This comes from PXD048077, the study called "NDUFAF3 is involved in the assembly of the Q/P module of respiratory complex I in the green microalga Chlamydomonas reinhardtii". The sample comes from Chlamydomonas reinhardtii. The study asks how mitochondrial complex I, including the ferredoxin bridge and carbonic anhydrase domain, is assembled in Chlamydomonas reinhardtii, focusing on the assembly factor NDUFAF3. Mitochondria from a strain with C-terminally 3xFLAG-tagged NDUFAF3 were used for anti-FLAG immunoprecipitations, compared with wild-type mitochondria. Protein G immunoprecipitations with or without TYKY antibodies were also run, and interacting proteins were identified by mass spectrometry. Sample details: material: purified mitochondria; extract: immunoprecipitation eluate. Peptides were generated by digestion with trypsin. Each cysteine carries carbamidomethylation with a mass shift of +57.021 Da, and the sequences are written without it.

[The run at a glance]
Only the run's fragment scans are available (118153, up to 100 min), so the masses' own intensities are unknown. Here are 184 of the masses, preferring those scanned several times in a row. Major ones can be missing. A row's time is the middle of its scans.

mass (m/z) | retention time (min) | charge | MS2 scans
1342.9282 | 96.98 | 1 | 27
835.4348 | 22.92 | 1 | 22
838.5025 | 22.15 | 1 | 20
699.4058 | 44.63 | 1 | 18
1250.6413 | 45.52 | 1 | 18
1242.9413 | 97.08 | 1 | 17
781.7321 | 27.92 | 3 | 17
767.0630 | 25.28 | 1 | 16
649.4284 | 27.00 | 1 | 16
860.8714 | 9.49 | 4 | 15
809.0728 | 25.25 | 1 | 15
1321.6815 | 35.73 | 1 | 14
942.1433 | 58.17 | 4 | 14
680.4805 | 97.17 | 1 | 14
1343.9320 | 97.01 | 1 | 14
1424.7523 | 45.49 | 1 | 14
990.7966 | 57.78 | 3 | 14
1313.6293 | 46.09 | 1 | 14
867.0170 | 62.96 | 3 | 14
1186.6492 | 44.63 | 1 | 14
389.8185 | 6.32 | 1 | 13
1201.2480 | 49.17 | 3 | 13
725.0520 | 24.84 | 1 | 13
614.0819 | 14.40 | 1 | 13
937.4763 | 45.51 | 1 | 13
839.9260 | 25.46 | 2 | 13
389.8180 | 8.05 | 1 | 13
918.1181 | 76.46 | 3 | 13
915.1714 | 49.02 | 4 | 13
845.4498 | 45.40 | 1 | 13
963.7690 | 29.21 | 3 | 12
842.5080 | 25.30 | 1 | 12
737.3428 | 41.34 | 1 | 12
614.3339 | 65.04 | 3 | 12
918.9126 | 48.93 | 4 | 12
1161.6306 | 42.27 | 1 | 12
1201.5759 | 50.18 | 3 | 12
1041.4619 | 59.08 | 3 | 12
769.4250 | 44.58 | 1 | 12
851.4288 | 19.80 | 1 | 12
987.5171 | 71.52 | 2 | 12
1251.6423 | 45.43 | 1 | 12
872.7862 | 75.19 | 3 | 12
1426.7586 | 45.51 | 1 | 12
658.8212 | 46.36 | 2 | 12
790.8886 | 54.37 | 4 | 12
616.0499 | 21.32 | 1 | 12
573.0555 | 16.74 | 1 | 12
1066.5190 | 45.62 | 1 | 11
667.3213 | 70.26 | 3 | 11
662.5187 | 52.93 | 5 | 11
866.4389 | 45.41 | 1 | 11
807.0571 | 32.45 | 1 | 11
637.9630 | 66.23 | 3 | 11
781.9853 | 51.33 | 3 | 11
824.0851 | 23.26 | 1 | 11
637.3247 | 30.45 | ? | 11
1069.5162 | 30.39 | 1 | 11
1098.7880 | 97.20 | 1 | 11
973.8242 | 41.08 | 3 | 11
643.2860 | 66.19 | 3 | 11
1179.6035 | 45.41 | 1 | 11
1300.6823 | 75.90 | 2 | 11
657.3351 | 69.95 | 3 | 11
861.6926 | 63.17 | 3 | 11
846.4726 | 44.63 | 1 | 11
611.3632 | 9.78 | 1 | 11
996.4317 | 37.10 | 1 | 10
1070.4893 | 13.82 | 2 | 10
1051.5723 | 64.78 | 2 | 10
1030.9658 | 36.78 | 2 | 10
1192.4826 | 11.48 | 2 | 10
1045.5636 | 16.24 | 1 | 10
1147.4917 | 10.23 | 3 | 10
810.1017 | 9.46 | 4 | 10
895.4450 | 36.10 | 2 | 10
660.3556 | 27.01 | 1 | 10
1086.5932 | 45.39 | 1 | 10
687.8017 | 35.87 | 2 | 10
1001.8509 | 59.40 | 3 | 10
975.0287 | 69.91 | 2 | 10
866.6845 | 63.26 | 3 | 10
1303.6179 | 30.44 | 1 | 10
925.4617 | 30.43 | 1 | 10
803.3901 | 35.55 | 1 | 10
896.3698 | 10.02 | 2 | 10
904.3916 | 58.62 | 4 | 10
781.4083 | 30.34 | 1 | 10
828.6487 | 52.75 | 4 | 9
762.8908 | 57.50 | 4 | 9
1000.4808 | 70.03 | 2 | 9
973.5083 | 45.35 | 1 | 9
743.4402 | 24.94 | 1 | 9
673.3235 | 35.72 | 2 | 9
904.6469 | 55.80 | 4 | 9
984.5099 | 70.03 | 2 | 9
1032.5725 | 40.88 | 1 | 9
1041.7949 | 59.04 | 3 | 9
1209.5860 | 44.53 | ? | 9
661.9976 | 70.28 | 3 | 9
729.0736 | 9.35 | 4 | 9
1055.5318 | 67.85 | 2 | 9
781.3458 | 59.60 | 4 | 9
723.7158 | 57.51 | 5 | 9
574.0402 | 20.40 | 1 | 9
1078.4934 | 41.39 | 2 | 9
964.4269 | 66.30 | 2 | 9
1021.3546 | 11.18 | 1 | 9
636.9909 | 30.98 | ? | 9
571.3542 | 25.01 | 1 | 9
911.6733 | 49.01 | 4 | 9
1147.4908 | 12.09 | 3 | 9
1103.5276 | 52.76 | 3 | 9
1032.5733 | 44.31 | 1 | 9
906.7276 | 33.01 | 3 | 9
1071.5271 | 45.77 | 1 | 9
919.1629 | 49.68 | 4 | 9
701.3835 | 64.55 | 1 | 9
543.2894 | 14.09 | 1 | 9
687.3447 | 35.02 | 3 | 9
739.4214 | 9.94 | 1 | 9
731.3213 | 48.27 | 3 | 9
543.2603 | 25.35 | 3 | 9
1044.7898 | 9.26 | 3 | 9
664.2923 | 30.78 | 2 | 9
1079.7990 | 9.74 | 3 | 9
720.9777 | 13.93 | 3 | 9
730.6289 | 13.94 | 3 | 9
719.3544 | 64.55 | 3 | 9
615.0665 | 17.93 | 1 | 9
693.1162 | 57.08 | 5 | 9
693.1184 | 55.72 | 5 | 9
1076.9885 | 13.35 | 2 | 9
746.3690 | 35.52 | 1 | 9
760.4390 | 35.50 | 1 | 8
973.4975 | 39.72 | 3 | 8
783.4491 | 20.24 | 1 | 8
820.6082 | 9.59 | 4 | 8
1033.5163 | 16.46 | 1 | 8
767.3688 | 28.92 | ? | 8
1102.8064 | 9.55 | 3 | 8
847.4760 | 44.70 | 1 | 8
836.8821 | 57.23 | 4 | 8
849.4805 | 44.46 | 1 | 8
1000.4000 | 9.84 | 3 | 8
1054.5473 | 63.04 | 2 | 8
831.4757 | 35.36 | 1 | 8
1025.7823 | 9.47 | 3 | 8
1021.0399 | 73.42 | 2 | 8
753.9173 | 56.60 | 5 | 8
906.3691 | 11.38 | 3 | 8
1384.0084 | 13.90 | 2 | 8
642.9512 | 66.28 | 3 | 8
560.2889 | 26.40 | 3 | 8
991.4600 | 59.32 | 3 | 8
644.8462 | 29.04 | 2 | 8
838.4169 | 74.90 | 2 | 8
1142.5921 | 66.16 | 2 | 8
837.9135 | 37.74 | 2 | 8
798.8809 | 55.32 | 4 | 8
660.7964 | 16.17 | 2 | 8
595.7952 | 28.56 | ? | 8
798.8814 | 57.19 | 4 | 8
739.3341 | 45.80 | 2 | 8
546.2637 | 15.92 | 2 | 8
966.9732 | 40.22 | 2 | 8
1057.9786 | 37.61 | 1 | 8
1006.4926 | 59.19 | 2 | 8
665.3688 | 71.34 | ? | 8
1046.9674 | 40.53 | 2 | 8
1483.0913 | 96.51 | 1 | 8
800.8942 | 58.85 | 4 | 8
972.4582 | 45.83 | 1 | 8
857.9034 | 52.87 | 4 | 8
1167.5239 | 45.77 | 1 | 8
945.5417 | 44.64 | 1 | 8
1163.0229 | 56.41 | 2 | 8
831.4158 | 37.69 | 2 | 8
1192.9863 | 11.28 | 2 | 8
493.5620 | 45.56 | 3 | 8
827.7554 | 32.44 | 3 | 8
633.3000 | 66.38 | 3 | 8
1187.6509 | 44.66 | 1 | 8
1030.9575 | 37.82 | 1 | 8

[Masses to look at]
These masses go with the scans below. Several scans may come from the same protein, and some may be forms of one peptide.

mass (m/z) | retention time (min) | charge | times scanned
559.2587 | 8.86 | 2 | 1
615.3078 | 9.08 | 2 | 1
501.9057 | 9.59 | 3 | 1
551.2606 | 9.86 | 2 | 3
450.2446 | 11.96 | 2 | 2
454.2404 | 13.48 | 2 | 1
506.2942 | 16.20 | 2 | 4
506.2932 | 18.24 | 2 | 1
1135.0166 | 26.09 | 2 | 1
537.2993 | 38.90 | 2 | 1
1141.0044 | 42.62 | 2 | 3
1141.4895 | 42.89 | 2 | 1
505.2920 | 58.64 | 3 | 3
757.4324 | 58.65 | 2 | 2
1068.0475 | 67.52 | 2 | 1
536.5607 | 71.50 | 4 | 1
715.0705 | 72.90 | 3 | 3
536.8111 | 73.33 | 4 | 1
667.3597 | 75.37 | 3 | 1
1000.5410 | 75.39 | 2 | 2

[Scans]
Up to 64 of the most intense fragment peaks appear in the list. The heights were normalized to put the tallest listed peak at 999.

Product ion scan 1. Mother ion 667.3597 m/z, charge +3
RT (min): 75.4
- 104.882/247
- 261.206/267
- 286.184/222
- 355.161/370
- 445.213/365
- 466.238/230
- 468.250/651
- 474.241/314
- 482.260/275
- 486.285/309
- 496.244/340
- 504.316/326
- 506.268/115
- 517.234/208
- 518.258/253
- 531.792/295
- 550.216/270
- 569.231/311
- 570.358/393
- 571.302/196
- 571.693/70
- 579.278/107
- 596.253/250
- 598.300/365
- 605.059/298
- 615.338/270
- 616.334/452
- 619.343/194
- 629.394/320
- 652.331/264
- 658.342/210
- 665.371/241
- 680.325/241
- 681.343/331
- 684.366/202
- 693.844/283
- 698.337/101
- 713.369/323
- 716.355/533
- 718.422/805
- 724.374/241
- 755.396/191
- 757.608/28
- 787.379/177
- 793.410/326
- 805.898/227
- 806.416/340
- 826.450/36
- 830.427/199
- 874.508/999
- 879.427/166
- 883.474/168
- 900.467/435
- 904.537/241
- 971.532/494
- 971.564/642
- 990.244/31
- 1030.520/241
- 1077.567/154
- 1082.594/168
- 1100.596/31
Identified fragments:
ion	m/z
y4	504.316
y5	619.343
y6	718.422
y8	874.508
y9	971.564
y9++	486.285
y10	1100.596
b7	716.355
b9	900.467
y10-H2O	1082.594
b7-H2O	698.337
int. AEPG	355.161
int. VVDM	445.213
Sequences that fit: {"ELGDISTLAEPGVVDMLIK": "90%"}

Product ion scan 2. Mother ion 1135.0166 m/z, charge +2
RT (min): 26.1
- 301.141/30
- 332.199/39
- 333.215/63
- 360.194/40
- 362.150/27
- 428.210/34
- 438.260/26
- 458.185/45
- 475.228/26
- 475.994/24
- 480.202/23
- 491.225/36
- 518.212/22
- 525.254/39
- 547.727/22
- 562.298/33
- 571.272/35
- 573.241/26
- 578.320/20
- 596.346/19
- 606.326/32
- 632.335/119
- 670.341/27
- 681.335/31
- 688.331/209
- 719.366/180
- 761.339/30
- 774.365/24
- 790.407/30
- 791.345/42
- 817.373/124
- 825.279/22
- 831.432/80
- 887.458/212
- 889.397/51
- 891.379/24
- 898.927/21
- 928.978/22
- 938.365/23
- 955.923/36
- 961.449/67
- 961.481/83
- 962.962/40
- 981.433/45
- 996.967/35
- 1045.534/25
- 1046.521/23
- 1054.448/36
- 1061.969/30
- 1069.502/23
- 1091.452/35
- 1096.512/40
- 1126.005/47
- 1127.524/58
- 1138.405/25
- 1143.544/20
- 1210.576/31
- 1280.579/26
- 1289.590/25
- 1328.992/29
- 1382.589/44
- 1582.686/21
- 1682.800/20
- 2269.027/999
Identified fragments:
ion	m/z
y6	632.335
y7	719.366
y8	790.407
y9	887.458
y11	1045.534
y13	1289.590
y15++	791.345
b3	360.194
b4	475.228
b7	688.331
b8	817.373
b13	1382.589
y12-NH3	1143.544
y18-NH3++	889.397
b10-H2O	1091.452
a3	332.199
prec-H2O++	1126.005
prec	2269.027
Sequences that fit: {"M(+15.99)LVDGGVEYEDGTPASASQQAK": "90%"}

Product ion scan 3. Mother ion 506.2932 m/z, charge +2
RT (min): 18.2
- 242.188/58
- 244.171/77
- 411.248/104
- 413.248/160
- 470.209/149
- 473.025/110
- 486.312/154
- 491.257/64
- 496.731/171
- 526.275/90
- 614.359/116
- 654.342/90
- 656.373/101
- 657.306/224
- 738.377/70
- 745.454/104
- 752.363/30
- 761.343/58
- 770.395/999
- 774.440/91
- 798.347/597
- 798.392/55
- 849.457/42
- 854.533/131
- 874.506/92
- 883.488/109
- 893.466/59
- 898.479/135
Identified fragments:
ion	m/z
y3	411.248
y4	526.275
y5	657.306
y6	770.395
y7	883.488
b2	242.188
b4	486.312
Sequences that fit: {"KLLMDHVR": "99%"}

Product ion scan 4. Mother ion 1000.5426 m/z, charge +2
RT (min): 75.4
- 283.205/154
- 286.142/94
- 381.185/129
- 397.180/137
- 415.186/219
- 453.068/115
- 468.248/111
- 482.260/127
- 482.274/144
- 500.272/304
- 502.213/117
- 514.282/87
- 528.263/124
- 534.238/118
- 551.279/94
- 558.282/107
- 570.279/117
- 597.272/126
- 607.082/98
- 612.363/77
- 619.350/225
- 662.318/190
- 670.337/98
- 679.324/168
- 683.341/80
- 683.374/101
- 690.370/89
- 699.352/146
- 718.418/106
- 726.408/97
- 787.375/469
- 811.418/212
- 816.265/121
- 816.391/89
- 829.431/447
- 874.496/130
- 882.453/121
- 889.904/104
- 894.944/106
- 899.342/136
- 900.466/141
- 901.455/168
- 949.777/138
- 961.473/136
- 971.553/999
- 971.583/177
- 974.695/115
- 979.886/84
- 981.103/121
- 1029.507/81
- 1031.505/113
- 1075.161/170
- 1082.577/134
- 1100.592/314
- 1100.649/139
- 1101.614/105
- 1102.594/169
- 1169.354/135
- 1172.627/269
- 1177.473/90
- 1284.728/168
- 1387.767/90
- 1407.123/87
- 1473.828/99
Same neutral mass as scan 1, at another charge and at about the same time. Shared peaks include that scan's b9, y5, y6, y8, y9 and y10.
Identified fragments:
ion	m/z
y5	619.350
y6	718.418
y8	874.496
y9	971.553
y10	1100.592
y12	1284.728
b4	415.186
b5	528.263
b8	829.431
b9	900.466
b10	1029.507
y10-H2O	1082.577
b8-H2O	811.418
b9-H2O	882.453
a5	500.272
int. LGD	286.142
int. PGVVD	468.248
Sequences that fit: {"ELGDISTLAEPGVVDMLIK": "99%"}

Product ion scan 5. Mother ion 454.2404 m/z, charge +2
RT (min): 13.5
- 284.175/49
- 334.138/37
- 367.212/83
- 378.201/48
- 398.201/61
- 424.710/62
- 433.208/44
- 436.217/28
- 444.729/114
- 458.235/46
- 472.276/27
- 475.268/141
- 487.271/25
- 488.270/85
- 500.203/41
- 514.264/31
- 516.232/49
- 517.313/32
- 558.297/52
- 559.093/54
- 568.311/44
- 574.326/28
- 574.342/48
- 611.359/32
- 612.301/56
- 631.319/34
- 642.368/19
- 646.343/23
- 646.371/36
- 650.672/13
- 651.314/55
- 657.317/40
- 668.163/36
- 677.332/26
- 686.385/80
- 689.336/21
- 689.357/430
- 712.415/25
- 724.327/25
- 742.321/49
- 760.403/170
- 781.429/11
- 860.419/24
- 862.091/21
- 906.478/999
Identified fragments:
ion	m/z
y4	475.268
y5	574.326
y6	689.357
y7	760.403
b3	334.138
b4	433.208
y4-NH3	458.235
Sequences that fit: {"FADVQATR": "95%"}

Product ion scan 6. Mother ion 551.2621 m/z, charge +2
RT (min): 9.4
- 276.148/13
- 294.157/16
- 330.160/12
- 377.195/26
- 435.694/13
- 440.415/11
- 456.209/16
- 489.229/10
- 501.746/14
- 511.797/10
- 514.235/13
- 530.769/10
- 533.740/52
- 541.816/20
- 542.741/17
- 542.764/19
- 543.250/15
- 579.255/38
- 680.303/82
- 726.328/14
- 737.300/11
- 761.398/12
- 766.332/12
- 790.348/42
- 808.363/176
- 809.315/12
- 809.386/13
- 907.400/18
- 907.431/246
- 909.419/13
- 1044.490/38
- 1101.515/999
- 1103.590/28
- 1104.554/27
Identified fragments:
ion	m/z
y3	377.195
y5	579.255
y6	680.303
y7	808.363
y8	907.431
y9	1044.490
b3	294.157
y7-H2O	790.348
y9-NH3++	514.235
b3-H2O	276.148
prec-NH3++	542.741
prec	1101.515
Sequences that fit: {"GHVQTSDAMR": "99%"}

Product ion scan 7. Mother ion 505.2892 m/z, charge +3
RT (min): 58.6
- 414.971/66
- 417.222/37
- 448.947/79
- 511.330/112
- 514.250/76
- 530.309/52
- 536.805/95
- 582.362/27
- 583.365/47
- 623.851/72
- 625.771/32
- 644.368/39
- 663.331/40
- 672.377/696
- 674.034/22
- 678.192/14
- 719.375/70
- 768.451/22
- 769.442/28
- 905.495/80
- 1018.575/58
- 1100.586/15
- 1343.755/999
Identified fragments:
ion	m/z
y5	511.330
y6	582.362
y7	768.451
y8	905.495
y9	1018.575
y11++	623.851
y12	1343.755
y12++	672.377
b10	1100.586
Sequences that fit: {"AVPEVIHWAPGLPK": "99%"}

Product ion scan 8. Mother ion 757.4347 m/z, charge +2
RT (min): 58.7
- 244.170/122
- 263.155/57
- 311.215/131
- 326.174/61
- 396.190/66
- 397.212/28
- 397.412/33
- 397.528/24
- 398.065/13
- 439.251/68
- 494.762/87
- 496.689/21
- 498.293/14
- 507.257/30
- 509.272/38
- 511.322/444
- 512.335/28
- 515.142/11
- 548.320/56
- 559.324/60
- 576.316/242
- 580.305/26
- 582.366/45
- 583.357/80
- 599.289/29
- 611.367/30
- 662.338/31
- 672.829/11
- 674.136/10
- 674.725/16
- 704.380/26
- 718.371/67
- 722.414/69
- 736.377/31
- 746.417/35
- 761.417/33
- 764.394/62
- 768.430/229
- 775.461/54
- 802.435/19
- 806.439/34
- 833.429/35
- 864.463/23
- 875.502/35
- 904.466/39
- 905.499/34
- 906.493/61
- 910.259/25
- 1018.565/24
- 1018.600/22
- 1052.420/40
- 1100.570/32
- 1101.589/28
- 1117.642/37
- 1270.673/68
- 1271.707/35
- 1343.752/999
Same neutral mass as scan 7, at another charge and at about the same time. The peaks in common include scan 7's b10, y5, y6, y8 and y12.
Identified fragments:
ion	m/z
y2	244.170
y5	511.322
y6	582.366
y7	768.430
y8	905.499
y9	1018.600
y10	1117.642
y10++	559.324
y12	1343.752
b4	397.212
b7	746.417
b10	1100.570
b12	1270.673
int. PEVI	439.251
int. PEVIH	576.316
Sequences that fit: {"AVPEVIHWAPGLPK": "99%"}

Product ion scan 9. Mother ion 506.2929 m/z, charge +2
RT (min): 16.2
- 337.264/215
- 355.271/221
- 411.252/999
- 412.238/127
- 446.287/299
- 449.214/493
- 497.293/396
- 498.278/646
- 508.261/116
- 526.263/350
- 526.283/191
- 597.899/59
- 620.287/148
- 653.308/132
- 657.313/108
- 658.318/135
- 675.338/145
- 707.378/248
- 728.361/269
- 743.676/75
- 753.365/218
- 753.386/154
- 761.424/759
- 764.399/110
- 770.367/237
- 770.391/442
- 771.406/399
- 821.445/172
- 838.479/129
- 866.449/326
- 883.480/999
Same precursor as scan 3, but 2 min earlier. Recurring here: scan 3's y3, y4, y5, y6 and y7.
Identified fragments:
ion	m/z
y3	411.252
y4	526.283
y5	657.313
y6	770.391
y7	883.480
b3	355.271
y4-H2O	508.261
y6-NH3	753.365
y7-NH3	866.449
b3-H2O	337.264
prec-H2O++	497.293
Sequences that fit: {"KLLMDHVR": "99%"}

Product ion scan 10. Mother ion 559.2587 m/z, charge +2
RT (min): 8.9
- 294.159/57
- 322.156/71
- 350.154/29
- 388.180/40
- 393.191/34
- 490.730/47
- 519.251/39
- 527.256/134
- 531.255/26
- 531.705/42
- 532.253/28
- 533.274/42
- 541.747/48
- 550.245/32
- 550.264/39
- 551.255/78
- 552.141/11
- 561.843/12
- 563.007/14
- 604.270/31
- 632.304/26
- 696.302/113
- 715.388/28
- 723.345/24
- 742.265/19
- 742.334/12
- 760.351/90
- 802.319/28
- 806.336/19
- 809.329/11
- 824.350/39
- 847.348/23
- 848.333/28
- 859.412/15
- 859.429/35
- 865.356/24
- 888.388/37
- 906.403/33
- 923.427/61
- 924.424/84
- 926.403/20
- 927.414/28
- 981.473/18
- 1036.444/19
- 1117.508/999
Against scan 6, this peptide measures about 15.99 Da heavier. Shared peaks include that scan's b3. Moved by the same mass: that scan's y3 to 393.191, y6 to 696.302, y7 to 824.350, y8 to 923.427.
Identified fragments:
ion	m/z
y2	322.156
y3	393.191
y6	696.302
y7	824.350
y8	923.427
b3	294.159
y5-CH4SO	531.255
y6-CH4SO	632.304
y7-H2O	806.336
y8-CH4SO	859.429
y8-NH3	906.403
prec-CH4SO++	527.256
prec-H2O++	550.245
prec	1117.508
Sequences that fit: {"GHVQTSDAM(+15.99)R": "99%"}

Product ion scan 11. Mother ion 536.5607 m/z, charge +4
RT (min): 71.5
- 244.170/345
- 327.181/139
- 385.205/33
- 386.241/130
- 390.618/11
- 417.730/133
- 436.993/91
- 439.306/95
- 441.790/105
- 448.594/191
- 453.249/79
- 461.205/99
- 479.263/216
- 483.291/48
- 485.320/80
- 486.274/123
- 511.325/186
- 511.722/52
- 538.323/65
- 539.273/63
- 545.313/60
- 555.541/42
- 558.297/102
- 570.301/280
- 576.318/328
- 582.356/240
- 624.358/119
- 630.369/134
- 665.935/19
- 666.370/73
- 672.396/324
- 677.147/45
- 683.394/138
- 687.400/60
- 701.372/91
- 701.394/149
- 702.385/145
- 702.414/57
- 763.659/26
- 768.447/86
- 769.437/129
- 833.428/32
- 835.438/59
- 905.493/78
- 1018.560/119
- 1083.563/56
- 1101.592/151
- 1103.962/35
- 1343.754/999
Against scan 8, the neutral mass is about 629.36 Da heavier. Shared peaks include that scan's y2, y5, y6, y7, y8 and y12.
Identified fragments:
ion	m/z
y2	244.170
y5	511.325
y6	582.356
y7	768.447
y8	905.493
y8++	453.249
y12	1343.754
y12+++	448.594
b4	386.241
b5	483.291
b6	630.369
b7	701.394
b19+++	666.370
b7-H2O	683.394
int. EVIH	479.263
int. PEVIH	576.318
Sequences that fit: {"KSIGPFAVPEVIHWAPGLPK": "99%"}

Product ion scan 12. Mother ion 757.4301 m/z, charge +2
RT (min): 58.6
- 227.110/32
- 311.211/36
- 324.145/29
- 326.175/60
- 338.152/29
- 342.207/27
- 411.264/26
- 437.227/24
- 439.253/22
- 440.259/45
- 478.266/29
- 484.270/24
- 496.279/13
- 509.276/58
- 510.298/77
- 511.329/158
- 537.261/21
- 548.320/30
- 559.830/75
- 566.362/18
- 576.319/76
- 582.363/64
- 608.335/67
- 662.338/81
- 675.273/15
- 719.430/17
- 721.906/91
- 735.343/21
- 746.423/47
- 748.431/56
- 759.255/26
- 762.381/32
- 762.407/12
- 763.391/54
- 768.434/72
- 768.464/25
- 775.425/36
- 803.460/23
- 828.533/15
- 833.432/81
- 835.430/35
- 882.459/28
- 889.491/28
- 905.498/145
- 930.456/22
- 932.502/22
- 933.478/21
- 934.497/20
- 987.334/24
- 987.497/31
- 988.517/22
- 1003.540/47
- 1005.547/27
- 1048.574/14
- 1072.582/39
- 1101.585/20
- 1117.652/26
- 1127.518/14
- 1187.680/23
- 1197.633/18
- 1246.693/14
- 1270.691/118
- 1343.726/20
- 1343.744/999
The same neutral mass as scan 7, in a different charge state and at about the same time. Shared peaks include scan 7's y5, y6, y7, y8 and y12.
Identified fragments:
ion	m/z
y5	511.329
y6	582.363
y7	768.434
y8	905.498
y10	1117.652
y11	1246.693
y12	1343.744
y13++	721.906
b5	496.279
b7	746.423
b8	932.502
b9	1003.540
b12	1270.691
b5-H2O	478.266
prec-H2O++	748.431
int. HW	324.145
int. IHW	437.227
int. PEVI	439.253
Sequences that fit: {"AVPEVIHWAPGLPK": "99%"}

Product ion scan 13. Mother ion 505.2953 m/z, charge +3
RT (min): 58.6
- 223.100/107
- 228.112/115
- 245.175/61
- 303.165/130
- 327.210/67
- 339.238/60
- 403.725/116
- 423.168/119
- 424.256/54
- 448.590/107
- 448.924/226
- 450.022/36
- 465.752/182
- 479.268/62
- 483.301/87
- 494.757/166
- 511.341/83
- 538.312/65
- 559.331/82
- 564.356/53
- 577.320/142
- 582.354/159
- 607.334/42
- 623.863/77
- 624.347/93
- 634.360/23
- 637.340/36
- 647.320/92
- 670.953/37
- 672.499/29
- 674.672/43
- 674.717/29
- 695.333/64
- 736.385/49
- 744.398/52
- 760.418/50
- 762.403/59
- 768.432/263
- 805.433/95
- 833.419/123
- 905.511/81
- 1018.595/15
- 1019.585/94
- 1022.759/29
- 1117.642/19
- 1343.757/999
The same neutral mass as scan 8, at another charge and at about the same time. Shared peaks include that scan's y6, y7, y8, y9, y10, y10++ and y12.
Identified fragments:
ion	m/z
y6	582.354
y7	768.432
y8	905.511
y9	1018.595
y10	1117.642
y10++	559.331
y11++	623.863
y12	1343.757
y12+++	448.590
y3-H2O	339.238
Sequences that fit: {"AVPEVIHWAPGLPK": "98%"}

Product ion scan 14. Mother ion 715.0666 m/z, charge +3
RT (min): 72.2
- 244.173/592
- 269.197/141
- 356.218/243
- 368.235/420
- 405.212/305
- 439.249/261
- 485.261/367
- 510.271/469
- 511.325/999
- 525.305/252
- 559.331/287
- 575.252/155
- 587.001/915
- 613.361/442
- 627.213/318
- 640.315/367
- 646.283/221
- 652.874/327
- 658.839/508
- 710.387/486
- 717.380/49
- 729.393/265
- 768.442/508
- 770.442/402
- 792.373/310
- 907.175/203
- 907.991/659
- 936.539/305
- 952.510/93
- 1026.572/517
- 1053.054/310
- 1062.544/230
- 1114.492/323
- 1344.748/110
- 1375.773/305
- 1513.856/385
Compared with scan 8, this peptide measures about 629.32 Da heavier. Recurring here: scan 8's y5, y7 and y10++.
Identified fragments:
ion	m/z
y5	511.325
y7	768.442
y10++	559.331
y14	1513.856
b10	1026.572
b13	1375.773
Sequences that fit: {"KSIGPFAVPEVIHWAPGLPK": "90%"}

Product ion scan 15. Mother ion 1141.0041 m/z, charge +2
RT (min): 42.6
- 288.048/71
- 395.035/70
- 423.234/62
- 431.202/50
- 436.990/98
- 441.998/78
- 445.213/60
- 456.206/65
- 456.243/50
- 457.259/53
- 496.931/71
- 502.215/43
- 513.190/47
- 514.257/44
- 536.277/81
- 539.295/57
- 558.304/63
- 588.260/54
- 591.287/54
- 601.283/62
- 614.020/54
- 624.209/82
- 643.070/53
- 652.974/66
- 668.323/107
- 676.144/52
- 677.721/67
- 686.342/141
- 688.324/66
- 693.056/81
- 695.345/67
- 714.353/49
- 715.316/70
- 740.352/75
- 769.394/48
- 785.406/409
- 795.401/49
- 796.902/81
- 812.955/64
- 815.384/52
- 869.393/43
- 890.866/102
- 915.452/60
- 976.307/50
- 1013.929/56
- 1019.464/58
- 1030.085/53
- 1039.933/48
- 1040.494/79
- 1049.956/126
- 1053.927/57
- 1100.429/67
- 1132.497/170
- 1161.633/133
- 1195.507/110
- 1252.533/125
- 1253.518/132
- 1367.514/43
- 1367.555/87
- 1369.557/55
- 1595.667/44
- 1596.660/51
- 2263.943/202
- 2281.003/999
Identified fragments:
ion	m/z
y3	423.234
y6	740.352
y7	869.393
y10	1195.507
y11	1252.533
y12	1367.555
y14	1595.667
b5	456.243
b7	686.342
b8	785.406
y19-H2O++	1039.933
b7-H2O	668.323
prec-NH3++	1132.497
prec	2281.003
y14 13C	1596.660
Sequences that fit: {"ALAAETEVEDGPNDEGEMFTR": "90%"}

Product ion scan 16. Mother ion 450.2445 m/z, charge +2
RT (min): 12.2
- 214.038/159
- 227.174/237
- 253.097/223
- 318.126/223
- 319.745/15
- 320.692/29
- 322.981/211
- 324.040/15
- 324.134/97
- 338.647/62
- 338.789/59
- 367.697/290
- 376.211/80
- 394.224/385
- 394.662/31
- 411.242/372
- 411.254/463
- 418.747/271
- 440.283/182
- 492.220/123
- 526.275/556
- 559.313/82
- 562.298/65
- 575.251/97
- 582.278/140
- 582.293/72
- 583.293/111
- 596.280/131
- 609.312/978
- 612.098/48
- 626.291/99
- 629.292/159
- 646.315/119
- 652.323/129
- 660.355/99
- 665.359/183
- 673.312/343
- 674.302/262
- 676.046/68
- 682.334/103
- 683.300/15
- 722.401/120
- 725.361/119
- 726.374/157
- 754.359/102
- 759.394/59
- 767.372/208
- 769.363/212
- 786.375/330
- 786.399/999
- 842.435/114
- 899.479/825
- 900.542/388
Identified fragments:
ion	m/z
y3	411.242
y4	526.275
y5	673.312
y6	786.399
b2	227.174
b5	626.291
b6	725.361
y3-NH3	394.224
y6-NH3	769.363
b5-CH4SO	562.298
Sequences that fit: {"LLM(+15.99)DHVR": "99%"}

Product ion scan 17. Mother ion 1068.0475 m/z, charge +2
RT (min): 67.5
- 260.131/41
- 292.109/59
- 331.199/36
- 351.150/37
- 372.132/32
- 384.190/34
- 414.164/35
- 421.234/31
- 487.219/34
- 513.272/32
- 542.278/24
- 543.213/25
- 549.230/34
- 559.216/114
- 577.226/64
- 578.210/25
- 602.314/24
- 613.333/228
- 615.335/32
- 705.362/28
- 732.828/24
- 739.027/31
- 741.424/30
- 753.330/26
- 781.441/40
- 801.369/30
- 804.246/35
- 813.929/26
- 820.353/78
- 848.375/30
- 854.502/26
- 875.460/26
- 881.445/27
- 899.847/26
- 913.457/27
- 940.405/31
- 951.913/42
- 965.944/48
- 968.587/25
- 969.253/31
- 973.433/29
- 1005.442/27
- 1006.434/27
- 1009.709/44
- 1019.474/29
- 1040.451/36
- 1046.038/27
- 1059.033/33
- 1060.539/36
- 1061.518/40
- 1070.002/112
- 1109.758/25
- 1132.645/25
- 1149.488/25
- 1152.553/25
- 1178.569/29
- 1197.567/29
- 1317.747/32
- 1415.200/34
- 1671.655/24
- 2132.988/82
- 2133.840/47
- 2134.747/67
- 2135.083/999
Identified fragments: -
Sequences that fit: not identified

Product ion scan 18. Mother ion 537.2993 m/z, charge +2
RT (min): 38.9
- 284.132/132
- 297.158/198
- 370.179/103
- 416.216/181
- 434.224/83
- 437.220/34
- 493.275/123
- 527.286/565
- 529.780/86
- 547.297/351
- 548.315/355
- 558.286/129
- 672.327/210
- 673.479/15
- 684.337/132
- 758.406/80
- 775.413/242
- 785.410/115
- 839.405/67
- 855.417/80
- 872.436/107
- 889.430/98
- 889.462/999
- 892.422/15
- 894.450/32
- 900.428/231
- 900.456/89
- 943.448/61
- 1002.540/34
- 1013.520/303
Identified fragments:
ion	m/z
y4	434.224
y7	775.413
y8	889.462
y9	1002.540
b5	527.286
y4-H2O	416.216
y7-NH3	758.406
y8-NH3	872.436
b8-NH3	839.405
Sequences that fit: {"AINDLLDTAK": "99%"}

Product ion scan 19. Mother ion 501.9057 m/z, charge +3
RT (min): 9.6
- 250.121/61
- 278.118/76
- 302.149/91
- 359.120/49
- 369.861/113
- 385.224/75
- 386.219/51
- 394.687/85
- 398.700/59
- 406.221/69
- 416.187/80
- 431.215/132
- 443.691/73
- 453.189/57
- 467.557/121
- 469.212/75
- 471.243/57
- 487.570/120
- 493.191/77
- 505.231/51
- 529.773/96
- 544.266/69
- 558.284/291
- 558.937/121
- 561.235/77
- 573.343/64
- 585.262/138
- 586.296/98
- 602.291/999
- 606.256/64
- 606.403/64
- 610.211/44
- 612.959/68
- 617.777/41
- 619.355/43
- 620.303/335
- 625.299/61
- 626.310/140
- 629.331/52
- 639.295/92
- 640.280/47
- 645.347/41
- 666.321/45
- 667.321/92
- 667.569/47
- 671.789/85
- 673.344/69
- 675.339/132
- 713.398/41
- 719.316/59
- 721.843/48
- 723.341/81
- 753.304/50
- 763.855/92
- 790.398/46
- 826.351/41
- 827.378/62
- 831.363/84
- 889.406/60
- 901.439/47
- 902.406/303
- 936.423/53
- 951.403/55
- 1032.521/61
Identified fragments:
ion	m/z
y4	505.231
y5	602.291
y7	831.363
y7++	416.187
b2	278.118
b6	673.344
b8	902.406
y5-NH3	585.262
b11-NH3++	606.256
a2	250.121
a3	406.221
a6	645.347
Sequences that fit: {"NYRPAANDPNDTR": "90%"}

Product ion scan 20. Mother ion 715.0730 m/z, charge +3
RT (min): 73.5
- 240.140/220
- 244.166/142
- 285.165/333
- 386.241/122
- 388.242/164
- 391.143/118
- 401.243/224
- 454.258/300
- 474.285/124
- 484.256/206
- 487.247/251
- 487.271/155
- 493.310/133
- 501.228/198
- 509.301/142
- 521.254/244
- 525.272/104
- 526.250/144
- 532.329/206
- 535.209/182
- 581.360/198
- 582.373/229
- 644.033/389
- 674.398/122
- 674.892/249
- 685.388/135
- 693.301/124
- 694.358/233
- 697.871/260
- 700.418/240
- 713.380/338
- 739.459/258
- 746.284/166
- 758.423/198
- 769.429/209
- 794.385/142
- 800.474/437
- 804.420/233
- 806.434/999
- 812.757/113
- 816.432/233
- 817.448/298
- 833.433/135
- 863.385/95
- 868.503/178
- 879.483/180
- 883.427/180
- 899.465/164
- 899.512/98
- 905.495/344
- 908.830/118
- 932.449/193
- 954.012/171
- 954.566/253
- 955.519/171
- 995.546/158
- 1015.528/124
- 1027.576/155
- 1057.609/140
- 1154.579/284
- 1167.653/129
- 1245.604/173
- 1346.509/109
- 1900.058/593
The same neutral mass as scan 11, in a different charge state, but 2 min later. Shared peaks include scan 11's b4, y2 and y8.
Identified fragments:
ion	m/z
y2	244.166
y8	905.495
y16++	879.483
b4	386.241
b8	800.474
b18	1900.058
y18-H2O++	955.519
Sequences that fit: {"KSIGPFAVPEVIHWAPGLPK": "60%"}

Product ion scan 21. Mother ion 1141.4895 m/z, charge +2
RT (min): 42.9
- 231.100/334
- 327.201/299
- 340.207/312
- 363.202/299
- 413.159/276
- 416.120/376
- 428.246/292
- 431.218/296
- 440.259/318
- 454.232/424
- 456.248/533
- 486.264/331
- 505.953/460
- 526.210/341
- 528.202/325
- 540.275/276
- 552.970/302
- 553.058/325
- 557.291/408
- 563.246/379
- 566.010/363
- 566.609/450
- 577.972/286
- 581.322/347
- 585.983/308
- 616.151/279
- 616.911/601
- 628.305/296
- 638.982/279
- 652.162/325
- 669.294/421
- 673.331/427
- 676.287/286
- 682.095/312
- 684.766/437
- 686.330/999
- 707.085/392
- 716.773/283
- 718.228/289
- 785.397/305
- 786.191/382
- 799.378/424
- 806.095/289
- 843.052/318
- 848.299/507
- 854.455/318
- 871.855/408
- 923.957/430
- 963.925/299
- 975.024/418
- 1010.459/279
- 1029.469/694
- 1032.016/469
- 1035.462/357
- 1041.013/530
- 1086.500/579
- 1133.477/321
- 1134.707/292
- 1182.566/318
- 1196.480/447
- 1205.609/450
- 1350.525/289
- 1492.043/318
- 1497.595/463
Against scan 15, this peptide measures about 0.97 Da heavier. Shared peaks include scan 15's b5, b7 and b8. Shifted by that mass: scan 15's y10 to 1196.480.
Identified fragments:
ion	m/z
y10	1196.480
y12++	684.766
y13	1497.595
b4	327.201
b5	456.248
b6	557.291
b7	686.330
b8	785.397
b10	1029.469
b11	1086.500
y12-H2O	1350.525
a5	428.246
Sequences that fit: {"ALAAETEVEDGPNDEGEMFTR(+0.98)": "50%"}

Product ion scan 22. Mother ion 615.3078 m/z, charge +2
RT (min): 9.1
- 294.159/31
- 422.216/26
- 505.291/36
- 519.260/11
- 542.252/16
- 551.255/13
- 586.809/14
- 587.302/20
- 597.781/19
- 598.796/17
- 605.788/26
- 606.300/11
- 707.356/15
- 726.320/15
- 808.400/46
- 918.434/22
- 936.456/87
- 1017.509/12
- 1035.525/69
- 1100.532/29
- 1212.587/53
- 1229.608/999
Compared with scan 6, the neutral mass is about 128.09 Da heavier. Shared peaks include that scan's b3. Moved by the same mass: that scan's y3 to 505.291 (y4 here), y5 to 707.356 (y6 here), y6 to 808.400 (y7 here), y7 to 936.456 (y8 here), y8 to 1035.525 (y9 here).
Identified fragments:
ion	m/z
y4	505.291
y6	707.356
y7	808.400
y8	936.456
y9	1035.525
b3	294.159
b4	422.216
b10++	542.252
y8-H2O	918.434
y9-H2O	1017.509
prec-H2O++	606.300
prec	1229.608
Sequences that fit: {"GHVQTSDAMRK": "99%"}

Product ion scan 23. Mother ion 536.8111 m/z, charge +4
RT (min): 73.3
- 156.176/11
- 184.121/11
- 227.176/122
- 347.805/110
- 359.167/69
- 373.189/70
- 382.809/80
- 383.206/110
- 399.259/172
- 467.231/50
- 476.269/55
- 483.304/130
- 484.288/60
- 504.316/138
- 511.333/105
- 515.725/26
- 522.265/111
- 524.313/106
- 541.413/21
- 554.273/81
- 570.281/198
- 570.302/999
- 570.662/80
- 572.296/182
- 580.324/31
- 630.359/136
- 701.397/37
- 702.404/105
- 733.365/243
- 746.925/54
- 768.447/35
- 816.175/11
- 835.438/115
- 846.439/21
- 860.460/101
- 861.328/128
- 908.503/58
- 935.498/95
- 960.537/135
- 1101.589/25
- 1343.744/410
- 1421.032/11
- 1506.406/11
Identified fragments:
ion	m/z
y7	768.447
y12	1343.744
b6	630.359
b7	701.397
b7 13C	702.404
Sequences that fit: {"KSIGPFAVPEVIHWAPGLPK picked at isotope +1": "40%"}

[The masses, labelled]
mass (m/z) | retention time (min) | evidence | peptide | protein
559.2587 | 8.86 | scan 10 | GHVQTSDAM(+15.99)R | Acetyl-coenzyme A synthetase (A8JFR9)
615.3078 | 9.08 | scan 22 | GHVQTSDAMRK | Acetyl-coenzyme A synthetase (A8JFR9)
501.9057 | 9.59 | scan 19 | NYRPAANDPNDTR | CFAP91
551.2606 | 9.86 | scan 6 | GHVQTSDAMR | Acetyl-coenzyme A synthetase (A8JFR9)
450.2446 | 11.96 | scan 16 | LLM(+15.99)DHVR | Acetyl-coenzyme A synthetase (A8JFR9)
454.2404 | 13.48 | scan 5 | FADVQATR | CFAP91
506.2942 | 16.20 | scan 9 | KLLMDHVR | Acetyl-coenzyme A synthetase (A8JFR9)
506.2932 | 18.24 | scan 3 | KLLMDHVR | Acetyl-coenzyme A synthetase (A8JFR9)
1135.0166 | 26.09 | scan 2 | M(+15.99)LVDGGVEYEDGTPASASQQAK | cyc1
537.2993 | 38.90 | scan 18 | AINDLLDTAK | CFAP91
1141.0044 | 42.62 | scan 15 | ALAAETEVEDGPNDEGEMFTR | cyc1
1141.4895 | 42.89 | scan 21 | ALAAETEVEDGPNDEGEMFTR(+0.98) (uncertain) | cyc1, if the peptide is right
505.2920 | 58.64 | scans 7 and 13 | AVPEVIHWAPGLPK | Acetyl-coenzyme A synthetase (A8JFR9)
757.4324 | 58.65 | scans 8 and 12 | AVPEVIHWAPGLPK | Acetyl-coenzyme A synthetase (A8JFR9)
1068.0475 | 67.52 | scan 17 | unlabelled | -
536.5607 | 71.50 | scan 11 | KSIGPFAVPEVIHWAPGLPK | Acetyl-coenzyme A synthetase (A8JFR9)
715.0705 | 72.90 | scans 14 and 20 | KSIGPFAVPEVIHWAPGLPK | Acetyl-coenzyme A synthetase (A8JFR9)
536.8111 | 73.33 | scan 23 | KSIGPFAVPEVIHWAPGLPK picked at isotope +1 (only a guess) | Acetyl-coenzyme A synthetase (A8JFR9), if the peptide is right
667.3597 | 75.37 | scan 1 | ELGDISTLAEPGVVDMLIK | Acetyl-coenzyme A synthetase (A8JFR9)
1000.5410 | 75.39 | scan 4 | ELGDISTLAEPGVVDMLIK | Acetyl-coenzyme A synthetase (A8JFR9)

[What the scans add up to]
- Scans 1, 3, 4, 6, 7, 8, 9, 10, 11, 12, 13, 14, 16 and 22: 7 peptides of Acetyl-coenzyme A synthetase (CHLRE_07g353450v5, A8JFR9). These scans cover residues 587-624 and 645-663 of its 667 residues. Scans 20 and 23 may belong here too.
- Scans 2 and 15: 2 peptides of Cytochrome c1 (cyc1, Q9FQ96). These scans cover residues 136-156 and 236-257 of its 314 residues. Scan 21 may belong here too.
- Scans 5, 18 and 19: 3 peptides of Cilia- and flagella-associated protein 91 (CFAP91, A8IH47). These scans cover residues 72-84, 309-316 and 426-435 of its 1029 residues.